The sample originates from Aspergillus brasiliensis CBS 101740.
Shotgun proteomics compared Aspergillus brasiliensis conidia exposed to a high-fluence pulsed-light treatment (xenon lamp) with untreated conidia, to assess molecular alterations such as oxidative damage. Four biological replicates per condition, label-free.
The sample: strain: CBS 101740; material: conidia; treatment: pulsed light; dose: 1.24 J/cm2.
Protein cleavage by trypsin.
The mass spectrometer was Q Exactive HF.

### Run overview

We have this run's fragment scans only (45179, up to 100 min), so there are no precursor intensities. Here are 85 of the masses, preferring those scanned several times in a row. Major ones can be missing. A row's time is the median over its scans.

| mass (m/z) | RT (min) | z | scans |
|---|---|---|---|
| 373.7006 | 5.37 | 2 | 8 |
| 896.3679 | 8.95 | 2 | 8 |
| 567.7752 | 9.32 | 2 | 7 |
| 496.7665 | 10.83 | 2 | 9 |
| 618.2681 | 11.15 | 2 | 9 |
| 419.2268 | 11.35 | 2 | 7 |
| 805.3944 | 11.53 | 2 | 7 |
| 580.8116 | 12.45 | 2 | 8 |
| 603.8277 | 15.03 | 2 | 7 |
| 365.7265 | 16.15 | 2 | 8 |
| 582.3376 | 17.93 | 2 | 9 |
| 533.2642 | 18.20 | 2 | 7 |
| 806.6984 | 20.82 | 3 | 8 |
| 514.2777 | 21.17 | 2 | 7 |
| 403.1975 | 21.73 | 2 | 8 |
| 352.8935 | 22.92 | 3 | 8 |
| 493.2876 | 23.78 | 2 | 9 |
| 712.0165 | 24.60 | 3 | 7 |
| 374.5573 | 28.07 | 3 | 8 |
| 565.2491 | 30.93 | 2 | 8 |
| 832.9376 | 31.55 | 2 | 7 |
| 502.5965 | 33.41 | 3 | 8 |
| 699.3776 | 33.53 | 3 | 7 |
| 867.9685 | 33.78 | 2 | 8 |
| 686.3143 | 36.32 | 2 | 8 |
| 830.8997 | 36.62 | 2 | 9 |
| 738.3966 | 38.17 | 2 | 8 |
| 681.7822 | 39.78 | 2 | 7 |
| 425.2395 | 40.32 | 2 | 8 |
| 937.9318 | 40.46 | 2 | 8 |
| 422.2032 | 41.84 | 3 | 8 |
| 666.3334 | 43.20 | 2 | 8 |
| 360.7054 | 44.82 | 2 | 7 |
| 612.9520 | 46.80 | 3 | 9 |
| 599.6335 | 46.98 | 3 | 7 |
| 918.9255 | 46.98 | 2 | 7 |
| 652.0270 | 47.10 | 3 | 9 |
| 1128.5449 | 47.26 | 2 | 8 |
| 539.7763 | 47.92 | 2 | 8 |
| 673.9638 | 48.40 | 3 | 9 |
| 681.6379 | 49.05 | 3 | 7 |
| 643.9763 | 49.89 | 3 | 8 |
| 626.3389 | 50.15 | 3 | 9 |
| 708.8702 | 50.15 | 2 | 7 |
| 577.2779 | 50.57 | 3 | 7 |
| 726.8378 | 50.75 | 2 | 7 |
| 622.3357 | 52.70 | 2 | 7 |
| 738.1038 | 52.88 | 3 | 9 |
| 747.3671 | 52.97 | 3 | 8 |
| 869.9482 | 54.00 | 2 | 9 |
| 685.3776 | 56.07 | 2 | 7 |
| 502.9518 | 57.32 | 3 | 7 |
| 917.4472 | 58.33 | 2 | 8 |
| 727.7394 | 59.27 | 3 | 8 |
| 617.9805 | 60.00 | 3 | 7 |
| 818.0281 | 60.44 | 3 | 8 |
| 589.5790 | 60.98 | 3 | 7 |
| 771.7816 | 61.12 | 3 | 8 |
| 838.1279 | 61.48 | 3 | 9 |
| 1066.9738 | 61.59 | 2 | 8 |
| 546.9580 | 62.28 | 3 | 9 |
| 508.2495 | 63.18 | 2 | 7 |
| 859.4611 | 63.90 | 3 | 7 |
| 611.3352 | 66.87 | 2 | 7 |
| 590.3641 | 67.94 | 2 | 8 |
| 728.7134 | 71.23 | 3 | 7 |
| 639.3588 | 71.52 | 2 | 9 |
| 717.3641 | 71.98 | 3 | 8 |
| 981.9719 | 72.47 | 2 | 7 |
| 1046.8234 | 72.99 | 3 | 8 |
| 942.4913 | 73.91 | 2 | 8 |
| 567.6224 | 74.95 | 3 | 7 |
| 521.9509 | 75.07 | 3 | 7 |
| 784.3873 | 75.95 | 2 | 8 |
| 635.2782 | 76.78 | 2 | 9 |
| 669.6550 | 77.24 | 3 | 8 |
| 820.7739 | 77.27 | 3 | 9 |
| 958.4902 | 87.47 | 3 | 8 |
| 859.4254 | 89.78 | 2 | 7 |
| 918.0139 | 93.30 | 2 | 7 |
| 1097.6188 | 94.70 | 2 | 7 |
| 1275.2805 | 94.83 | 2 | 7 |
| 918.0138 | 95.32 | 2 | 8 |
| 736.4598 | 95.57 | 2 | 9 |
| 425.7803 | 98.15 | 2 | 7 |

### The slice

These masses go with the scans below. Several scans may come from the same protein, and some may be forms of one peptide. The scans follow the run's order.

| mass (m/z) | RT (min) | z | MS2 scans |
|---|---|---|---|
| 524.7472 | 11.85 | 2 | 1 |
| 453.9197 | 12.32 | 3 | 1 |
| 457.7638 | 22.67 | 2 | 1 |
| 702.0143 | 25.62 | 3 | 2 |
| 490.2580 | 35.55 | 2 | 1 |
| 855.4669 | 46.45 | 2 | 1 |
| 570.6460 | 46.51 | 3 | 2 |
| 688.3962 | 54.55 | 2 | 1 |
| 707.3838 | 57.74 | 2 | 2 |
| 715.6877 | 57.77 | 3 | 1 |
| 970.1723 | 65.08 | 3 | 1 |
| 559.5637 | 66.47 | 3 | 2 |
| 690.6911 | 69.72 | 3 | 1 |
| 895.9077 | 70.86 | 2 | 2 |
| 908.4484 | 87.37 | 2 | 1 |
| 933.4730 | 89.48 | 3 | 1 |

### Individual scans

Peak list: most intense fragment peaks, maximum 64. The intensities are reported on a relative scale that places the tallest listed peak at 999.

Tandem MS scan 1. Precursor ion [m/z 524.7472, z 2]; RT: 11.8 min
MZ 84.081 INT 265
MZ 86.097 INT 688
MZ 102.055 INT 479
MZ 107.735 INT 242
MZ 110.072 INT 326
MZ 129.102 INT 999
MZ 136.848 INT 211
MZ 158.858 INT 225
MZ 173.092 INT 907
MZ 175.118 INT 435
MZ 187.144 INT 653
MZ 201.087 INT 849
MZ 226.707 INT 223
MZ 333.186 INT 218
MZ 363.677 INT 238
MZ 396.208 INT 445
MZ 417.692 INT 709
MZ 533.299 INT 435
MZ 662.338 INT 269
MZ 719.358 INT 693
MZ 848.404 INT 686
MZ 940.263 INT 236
Ion assignments: 173.092 [a2+], 201.087 [b2+], 719.358 [y7+], 86.097 [Imm-L/I], 848.404 [y8+], 102.055 [Imm-E], 533.299 [y5+], 662.338 [y6+], 333.186 [y3+]
Shortlist: {"AEEGESLSRA": "secure"}
Protein: Argininosuccinate synthase (ASPBRDRAFT_46323, A0A1L9UBH9)

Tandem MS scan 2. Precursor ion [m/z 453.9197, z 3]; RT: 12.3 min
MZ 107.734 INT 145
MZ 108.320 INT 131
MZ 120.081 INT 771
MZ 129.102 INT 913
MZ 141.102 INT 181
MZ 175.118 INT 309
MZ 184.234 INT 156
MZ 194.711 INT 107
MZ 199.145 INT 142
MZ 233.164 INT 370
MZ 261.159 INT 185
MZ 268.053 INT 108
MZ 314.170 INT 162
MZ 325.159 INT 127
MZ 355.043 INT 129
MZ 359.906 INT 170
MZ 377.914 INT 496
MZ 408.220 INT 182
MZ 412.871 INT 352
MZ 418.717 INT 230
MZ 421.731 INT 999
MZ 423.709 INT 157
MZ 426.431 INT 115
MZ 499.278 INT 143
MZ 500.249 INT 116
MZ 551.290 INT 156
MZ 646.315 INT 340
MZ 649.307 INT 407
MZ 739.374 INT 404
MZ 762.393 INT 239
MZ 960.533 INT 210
Ion assignments: 649.307 [y5+], 175.118 [y1+], 762.393 [y6+], 960.533 [y8+], 499.278 [b5+], 325.159 [y5++]
Shortlist: {"GKDVVVLGC(cam)EKR": "probable"}
Protein: Proteasome subunit alpha type (ASPBRDRAFT_26327, A0A1L9UVM6)

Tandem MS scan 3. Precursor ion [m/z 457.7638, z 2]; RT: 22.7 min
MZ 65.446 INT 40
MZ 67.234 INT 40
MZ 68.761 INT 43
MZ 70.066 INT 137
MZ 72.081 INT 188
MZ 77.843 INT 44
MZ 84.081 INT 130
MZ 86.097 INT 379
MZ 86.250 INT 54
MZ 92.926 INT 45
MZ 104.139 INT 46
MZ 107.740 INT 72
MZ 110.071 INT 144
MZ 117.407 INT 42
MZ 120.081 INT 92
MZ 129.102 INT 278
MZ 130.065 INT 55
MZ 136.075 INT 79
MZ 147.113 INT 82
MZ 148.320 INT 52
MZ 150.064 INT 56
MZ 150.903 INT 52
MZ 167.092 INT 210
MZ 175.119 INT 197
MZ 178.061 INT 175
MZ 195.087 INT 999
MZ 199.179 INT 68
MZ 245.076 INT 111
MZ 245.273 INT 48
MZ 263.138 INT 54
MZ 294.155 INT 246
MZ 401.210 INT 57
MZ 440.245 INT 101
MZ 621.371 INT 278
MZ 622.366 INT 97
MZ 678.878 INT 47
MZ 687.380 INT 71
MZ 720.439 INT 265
Ion assignments: 195.087 [b2+], 86.097 [Imm-L/I], 621.371 [y5+], 720.439 [y6+], 294.155 [b3+], 167.092 [a2+], 175.119 [y1+], 72.081 [Imm-V], 110.071 [Imm-H], 136.075 [Imm-Y], 263.138 [int(VY)]
Shortlist: {"GHVYILGR": "probable"}
Protein: Argininosuccinate synthase (ASPBRDRAFT_46323, A0A1L9UBH9)

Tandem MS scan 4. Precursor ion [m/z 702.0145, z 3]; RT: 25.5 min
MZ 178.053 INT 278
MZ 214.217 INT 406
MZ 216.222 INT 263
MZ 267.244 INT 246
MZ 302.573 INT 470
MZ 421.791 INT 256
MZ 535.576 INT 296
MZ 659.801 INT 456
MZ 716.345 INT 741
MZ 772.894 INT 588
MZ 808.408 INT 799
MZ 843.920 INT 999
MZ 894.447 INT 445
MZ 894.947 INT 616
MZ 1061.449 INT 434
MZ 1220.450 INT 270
Ion assignments: 843.920 [y17++], 808.408 [y16++], 716.345 [y14++], 894.947 [y18++ M+1], 772.894 [y15++], 659.801 [y13++], 894.447 [y18++], 1061.449 [y11+]
Shortlist: {"GGTTTAAILTRPGGGEGSESRE": "probable"}
Protein: Proteasome subunit alpha type (ASPBRDRAFT_26327, A0A1L9UVM6)

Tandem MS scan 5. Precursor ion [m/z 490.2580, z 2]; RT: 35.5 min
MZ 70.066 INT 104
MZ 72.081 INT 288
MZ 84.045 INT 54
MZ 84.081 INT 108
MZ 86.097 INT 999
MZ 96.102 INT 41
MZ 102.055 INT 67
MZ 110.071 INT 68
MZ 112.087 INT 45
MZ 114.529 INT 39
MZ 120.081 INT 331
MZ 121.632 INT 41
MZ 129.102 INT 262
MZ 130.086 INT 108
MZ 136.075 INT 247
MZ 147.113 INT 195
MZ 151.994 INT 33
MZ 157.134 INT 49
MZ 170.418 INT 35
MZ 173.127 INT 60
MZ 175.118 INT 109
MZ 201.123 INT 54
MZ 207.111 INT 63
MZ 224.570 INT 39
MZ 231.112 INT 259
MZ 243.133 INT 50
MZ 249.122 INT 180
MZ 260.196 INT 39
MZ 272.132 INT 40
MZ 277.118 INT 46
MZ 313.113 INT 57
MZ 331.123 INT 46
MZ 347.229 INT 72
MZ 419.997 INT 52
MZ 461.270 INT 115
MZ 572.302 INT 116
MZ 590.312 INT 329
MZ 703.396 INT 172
Ion assignments: 86.097 [Imm-L/I], 120.081 [Imm-F], 590.312 [y5+], 129.102 [y1-H2O+], 147.113 [y1+], 249.122 [a2+], 703.396 [y6+], 572.302 [y5-H2O+], 461.270 [y4+], 130.086 [y1-NH3+], 84.081 [Imm-K-NH3], 347.229 [y3+], 102.055 [a1+], 173.127 [int(SL-CO)], 313.113 [int(ENS-H2O)], 201.123 [int(SL)], 84.045 [Imm-E-H2O], 243.133 [int(IE)], 277.118 [b2+], 331.123 [int(ENS)], 260.196 [y2+]
Shortlist: {"EFIENSLK": "secure"}
Protein: Argininosuccinate synthase (ASPBRDRAFT_46323, A0A1L9UBH9)

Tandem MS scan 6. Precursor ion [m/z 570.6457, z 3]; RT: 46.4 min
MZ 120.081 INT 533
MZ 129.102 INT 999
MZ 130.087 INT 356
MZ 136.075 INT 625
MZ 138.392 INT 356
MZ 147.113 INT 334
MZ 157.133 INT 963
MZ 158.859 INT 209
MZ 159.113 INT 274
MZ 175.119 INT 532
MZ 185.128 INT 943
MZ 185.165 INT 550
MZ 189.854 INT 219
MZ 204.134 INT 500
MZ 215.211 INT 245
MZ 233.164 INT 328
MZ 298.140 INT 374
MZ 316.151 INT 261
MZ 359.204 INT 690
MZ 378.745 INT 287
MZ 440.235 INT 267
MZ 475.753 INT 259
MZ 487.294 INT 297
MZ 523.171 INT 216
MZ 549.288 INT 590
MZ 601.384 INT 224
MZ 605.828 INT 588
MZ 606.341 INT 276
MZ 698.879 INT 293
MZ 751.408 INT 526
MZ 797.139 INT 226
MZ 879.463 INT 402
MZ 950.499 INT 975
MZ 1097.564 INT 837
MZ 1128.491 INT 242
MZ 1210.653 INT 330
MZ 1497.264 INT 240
Ion assignments: 950.499 [y8+], 157.133 [a2+], 185.128 [b2+], 1097.564 [y9+], 359.204 [y3+], 136.075 [Imm-Y], 549.288 [y9++], 605.828 [y10++], 120.081 [Imm-F], 175.119 [y1+], 751.408 [y6+], 879.463 [y7+], 298.140 [int(ESV-H2O)], 1210.653 [y10+], 487.294 [y4+], 698.879 [y12++], 440.235 [y7++], 316.151 [int(ESV)], 475.753 [y8++]
Shortlist: {"LAESVLFAQTYKPSR": "secure"}
Protein: Coatomer subunit beta' (ASPBRDRAFT_51863, A0A1L9UWZ5)

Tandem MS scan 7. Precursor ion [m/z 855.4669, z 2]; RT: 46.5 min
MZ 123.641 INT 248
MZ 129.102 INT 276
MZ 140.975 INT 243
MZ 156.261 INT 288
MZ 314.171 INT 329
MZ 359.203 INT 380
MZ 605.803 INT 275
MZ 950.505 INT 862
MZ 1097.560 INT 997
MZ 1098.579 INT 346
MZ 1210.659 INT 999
The same neutral mass as scan 6, at another charge and at about the same time. Shared peaks include that scan's y3+, y8+, y9+ and y10+.
Ion assignments: 1210.659 [y10+], 1097.560 [y9+], 950.505 [y8+], 359.203 [y3+], 314.171 [b3+]
Shortlist: {"LAESVLFAQTYKPSR": "probable"}
Protein: Coatomer subunit beta' (ASPBRDRAFT_51863, A0A1L9UWZ5)

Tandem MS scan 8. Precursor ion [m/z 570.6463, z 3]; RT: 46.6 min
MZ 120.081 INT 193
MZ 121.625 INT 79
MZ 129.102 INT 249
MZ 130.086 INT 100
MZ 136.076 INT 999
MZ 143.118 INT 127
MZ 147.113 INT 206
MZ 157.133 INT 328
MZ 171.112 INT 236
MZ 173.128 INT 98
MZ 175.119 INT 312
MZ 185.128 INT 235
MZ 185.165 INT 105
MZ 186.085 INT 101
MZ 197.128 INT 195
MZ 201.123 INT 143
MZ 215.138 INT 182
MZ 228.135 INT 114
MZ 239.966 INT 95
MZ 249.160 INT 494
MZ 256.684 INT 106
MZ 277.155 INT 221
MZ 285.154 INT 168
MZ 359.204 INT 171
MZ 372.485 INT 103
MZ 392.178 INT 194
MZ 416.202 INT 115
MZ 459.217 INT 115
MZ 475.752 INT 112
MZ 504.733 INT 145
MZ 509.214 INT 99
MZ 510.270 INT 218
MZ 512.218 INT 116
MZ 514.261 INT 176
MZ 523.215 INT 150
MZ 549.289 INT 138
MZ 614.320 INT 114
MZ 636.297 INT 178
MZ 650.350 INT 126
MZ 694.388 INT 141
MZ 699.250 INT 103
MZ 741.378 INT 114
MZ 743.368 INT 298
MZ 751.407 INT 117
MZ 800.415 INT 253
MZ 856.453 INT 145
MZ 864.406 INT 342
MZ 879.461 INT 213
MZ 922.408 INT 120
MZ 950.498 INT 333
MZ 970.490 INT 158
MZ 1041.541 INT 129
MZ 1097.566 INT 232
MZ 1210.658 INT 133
Same precursor as scan 6 and at about the same time. Shared peaks include that scan's y3+, y6+, y7+, y8+, y8++, y9+, y9++ and y10+.
Ion assignments: 136.076 [Imm-Y], 950.498 [y8+], 157.133 [a2+], 175.119 [y1+], 185.128 [b2+], 1097.566 [y9+], 879.461 [y7+], 120.081 [Imm-F], 359.204 [y3+], 549.289 [y9++], 1210.658 [y10+], 650.350 [y5+], 751.407 [y6+], 475.752 [y8++]
Shortlist: {"LAESVLFAQTYKPSR": "secure"}
Protein: Coatomer subunit beta' (ASPBRDRAFT_51863, A0A1L9UWZ5)

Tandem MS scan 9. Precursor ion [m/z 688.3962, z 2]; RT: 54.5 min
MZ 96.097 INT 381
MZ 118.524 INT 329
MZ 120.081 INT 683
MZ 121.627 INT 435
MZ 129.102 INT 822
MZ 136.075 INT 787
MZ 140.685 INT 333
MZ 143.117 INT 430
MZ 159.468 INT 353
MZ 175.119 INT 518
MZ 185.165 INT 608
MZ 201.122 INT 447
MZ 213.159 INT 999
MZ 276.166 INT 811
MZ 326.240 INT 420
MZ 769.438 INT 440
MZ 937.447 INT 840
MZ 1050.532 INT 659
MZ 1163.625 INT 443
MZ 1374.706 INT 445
Ion assignments: 213.159 [b2+], 937.447 [y9+], 276.166 [y2+], 1050.532 [y10+], 185.165 [a2+], 175.119 [y1+], 201.122 [int(IS)], 1163.625 [y11+], 326.240 [b3+]
Shortlist: {"IVIISTTGLSDTR": "probable"}
Protein: NAD(P)-binding domain-containing protein (ASPBRDRAFT_139278, A0A1L9U2F5)

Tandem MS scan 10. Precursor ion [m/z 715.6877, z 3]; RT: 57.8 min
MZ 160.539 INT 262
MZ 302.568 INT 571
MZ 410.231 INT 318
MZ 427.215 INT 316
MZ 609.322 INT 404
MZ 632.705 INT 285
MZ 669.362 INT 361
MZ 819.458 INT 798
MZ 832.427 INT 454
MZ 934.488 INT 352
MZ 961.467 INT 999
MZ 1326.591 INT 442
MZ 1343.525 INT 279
Ion assignments: 961.467 [b8+], 819.458 [y7+], 832.427 [b7+], 1326.591 [b11+], 609.322 [y5+], 669.362 [b6+], 934.488 [y8+], 410.231 [y7++], 427.215 [int(DPIT)]
Shortlist: {"VVRQEGYEYSDPITDFVK": "probable"}
Protein: Eukaryotic translation initiation factor 3 subunit E (INT6, A0A1L9UX28)

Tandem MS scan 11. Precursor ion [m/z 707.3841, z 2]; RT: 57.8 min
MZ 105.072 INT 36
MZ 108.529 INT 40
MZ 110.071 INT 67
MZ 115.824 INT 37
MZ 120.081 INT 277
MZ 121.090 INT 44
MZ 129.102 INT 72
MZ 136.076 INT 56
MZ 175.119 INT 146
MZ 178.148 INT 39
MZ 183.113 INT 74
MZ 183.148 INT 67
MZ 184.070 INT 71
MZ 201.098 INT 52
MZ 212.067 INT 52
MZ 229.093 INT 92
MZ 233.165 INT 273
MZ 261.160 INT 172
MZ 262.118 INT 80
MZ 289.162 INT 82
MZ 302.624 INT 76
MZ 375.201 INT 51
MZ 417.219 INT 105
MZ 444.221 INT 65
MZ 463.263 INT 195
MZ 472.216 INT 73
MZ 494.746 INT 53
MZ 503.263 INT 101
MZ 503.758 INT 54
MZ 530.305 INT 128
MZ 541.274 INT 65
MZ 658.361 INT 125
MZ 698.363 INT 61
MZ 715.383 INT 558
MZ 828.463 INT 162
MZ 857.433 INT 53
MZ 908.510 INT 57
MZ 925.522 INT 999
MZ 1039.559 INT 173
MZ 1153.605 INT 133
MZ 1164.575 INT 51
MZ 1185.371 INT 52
Ion assignments: 925.522 [y8+], 715.383 [y6+], 120.081 [Imm-F], 233.165 [a2+], 463.263 [y8++], 1039.559 [y9+], 261.160 [b2+], 828.463 [y7+], 175.119 [y1+], 1153.605 [y10+], 530.305 [y4+], 658.361 [y5+], 417.219 [y3+], 229.093 [int(NN)], 289.162 [y2+], 262.118 [int(FN)], 472.216 [b4-NH3+], 698.363 [y6-NH3+], 201.098 [int(NN-CO)], 375.201 [b3+]
Shortlist: {"LFNNPLGQLQNR": "secure"}
Protein: Eukaryotic translation initiation factor 3 subunit E (INT6, A0A1L9UX28)

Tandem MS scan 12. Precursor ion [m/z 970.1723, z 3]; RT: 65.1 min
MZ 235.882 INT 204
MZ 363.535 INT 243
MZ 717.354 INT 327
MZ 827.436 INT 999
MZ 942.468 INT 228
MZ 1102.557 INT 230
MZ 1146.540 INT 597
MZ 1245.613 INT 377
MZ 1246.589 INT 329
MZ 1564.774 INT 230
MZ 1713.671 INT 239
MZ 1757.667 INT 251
Ion assignments: 827.436 [y7+], 1146.540 [y10+], 1245.613 [y11+], 717.354 [b14-H2O++], 942.468 [y8+]
Shortlist: {"YTQSGGVRPFGISTLVVGFDPNDKTPR": "uncertain"}
Protein: Proteasome subunit alpha type (ASPBRDRAFT_26327, A0A1L9UVM6), if the peptide is right

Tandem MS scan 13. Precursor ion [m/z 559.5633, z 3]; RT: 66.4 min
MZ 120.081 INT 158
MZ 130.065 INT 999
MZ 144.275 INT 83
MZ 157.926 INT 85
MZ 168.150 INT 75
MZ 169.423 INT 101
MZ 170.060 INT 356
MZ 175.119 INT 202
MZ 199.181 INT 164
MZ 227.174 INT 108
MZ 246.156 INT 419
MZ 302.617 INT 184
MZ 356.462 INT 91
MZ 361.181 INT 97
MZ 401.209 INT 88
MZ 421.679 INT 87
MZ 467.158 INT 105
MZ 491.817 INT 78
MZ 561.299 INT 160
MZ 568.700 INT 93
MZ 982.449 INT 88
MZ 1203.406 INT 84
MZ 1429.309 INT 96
Ion assignments: nothing assigned
Shortlist: unknown

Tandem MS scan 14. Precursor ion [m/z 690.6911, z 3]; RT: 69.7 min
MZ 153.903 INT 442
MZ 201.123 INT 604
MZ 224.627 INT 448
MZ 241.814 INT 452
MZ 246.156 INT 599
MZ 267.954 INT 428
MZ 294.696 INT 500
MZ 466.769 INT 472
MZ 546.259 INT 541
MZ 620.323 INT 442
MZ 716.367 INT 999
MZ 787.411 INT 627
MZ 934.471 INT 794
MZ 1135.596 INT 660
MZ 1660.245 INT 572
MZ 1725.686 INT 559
Ion assignments: 716.367 [y7+], 934.471 [y9+], 1135.596 [b11+], 787.411 [y8+], 246.156 [y2+], 546.259 [y5+]
Shortlist: {"IAMVDNHAVLAFAGLNADAR as its M+1 isotope": "probable"}
Protein: Proteasome subunit alpha type (ASPBRDRAFT_26327, A0A1L9UVM6)

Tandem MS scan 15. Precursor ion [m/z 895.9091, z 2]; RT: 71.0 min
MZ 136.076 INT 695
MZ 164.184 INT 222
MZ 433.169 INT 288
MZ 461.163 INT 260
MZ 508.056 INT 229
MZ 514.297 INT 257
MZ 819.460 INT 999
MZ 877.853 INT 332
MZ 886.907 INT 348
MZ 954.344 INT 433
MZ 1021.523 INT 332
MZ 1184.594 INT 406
Ion assignments: 819.460 [y7+], 136.076 [Imm-Y], 954.344 [b8-H2O+], 1184.594 [y10+], 886.907 [prec-H2O++], 1021.523 [y9+], 461.163 [b4-NH3+]
Shortlist: {"QEGYEYSDPITDFVK": "uncertain"}
Protein: Eukaryotic translation initiation factor 3 subunit E (INT6, A0A1L9UX28), if the peptide is right

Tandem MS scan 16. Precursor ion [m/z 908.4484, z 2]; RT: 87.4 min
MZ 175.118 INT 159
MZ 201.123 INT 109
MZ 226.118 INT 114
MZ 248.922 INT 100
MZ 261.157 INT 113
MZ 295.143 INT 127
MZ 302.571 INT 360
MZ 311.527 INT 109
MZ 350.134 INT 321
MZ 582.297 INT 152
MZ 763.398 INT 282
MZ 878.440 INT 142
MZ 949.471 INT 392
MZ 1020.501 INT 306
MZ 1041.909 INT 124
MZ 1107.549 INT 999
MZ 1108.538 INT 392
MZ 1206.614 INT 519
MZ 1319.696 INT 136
Ion assignments: 1107.549 [y11+], 1206.614 [y12+], 949.471 [y9+], 350.134 [b3+], 1020.501 [y10+], 763.398 [y7+], 175.118 [y1+], 878.440 [y8+], 1319.696 [y13+], 295.143 [int(FF)], 261.157 [int(FL)]
Shortlist: {"SDFFLVSAADAFVEAAR": "secure"}
Protein: Eukaryotic translation initiation factor 3 subunit E (INT6, A0A1L9UX28)

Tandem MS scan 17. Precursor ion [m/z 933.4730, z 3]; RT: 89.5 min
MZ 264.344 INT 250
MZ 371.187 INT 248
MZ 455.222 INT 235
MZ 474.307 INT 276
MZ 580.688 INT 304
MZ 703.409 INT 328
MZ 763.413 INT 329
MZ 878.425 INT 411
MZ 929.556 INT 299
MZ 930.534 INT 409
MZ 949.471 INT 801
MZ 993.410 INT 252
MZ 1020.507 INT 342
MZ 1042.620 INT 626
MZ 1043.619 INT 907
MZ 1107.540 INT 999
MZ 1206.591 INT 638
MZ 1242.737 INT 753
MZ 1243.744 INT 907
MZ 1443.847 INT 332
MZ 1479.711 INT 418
Compared with scan 16, the neutral mass is about 982.51 Da heavier. The peaks in common include scan 16's y7+, y8+, y9+, y10+, y11+ and y12+.
Ion assignments: 1107.540 [y11+], 949.471 [y9+], 1206.591 [y12+], 1479.711 [b13+], 878.425 [y8+], 1020.507 [y10+], 763.413 [y7+], 371.187 [b4+]
Shortlist: {"LGEAEDVLRSDFFLVSAADAFVEAAR": "probable"}
Protein: Eukaryotic translation initiation factor 3 subunit E (INT6, A0A1L9UX28)

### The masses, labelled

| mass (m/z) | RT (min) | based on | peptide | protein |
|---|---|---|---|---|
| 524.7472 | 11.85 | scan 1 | AEEGESLSRA | Argininosuccinate synthase (A0A1L9UBH9) |
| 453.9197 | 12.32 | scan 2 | GKDVVVLGC(cam)EKR | Proteasome subunit alpha type (A0A1L9UVM6) |
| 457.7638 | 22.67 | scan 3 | GHVYILGR | Argininosuccinate synthase (A0A1L9UBH9) |
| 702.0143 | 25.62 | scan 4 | GGTTTAAILTRPGGGEGSESRE | Proteasome subunit alpha type (A0A1L9UVM6) |
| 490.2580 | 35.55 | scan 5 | EFIENSLK | Argininosuccinate synthase (A0A1L9UBH9) |
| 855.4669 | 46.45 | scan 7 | LAESVLFAQTYKPSR | Coatomer subunit beta' (A0A1L9UWZ5) |
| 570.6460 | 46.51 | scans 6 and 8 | LAESVLFAQTYKPSR | Coatomer subunit beta' (A0A1L9UWZ5) |
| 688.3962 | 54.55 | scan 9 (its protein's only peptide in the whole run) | IVIISTTGLSDTR | NAD(P)-binding domain-containing protein (A0A1L9U2F5) (rests on one peptide) |
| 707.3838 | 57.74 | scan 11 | LFNNPLGQLQNR | INT6 |
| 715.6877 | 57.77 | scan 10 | VVRQEGYEYSDPITDFVK | INT6 |
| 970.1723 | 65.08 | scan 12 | YTQSGGVRPFGISTLVVGFDPNDKTPR (uncertain) | Proteasome subunit alpha type (A0A1L9UVM6), if the peptide is right |
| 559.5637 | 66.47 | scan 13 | unassigned | - |
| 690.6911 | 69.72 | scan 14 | IAMVDNHAVLAFAGLNADAR as its M+1 isotope | Proteasome subunit alpha type (A0A1L9UVM6) |
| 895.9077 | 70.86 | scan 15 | QEGYEYSDPITDFVK (uncertain) | INT6, if the peptide is right |
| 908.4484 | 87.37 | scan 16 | SDFFLVSAADAFVEAAR | INT6 |
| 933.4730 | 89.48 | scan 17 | LGEAEDVLRSDFFLVSAADAFVEAAR | INT6 |

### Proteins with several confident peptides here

- Scans 1, 3 and 5: 3 peptides of Argininosuccinate synthase (ASPBRDRAFT_46323, A0A1L9UBH9). These scans cover residues 332-339, 356-363 and 408-417 of its 417 residues.
- Scans 2, 4 and 14: 3 peptides of Proteasome subunit alpha type (ASPBRDRAFT_26327, A0A1L9UVM6). These scans cover residues 38-49, 64-83 and 277-298 of its 298 residues. Scan 12 may belong here too.
- Scans 10, 11, 16 and 17: 4 peptides of Eukaryotic translation initiation factor 3 subunit E (INT6, A0A1L9UX28). These scans cover residues 224-235, 308-325 and 340-365 of its 467 residues. Scan 15 may belong here too.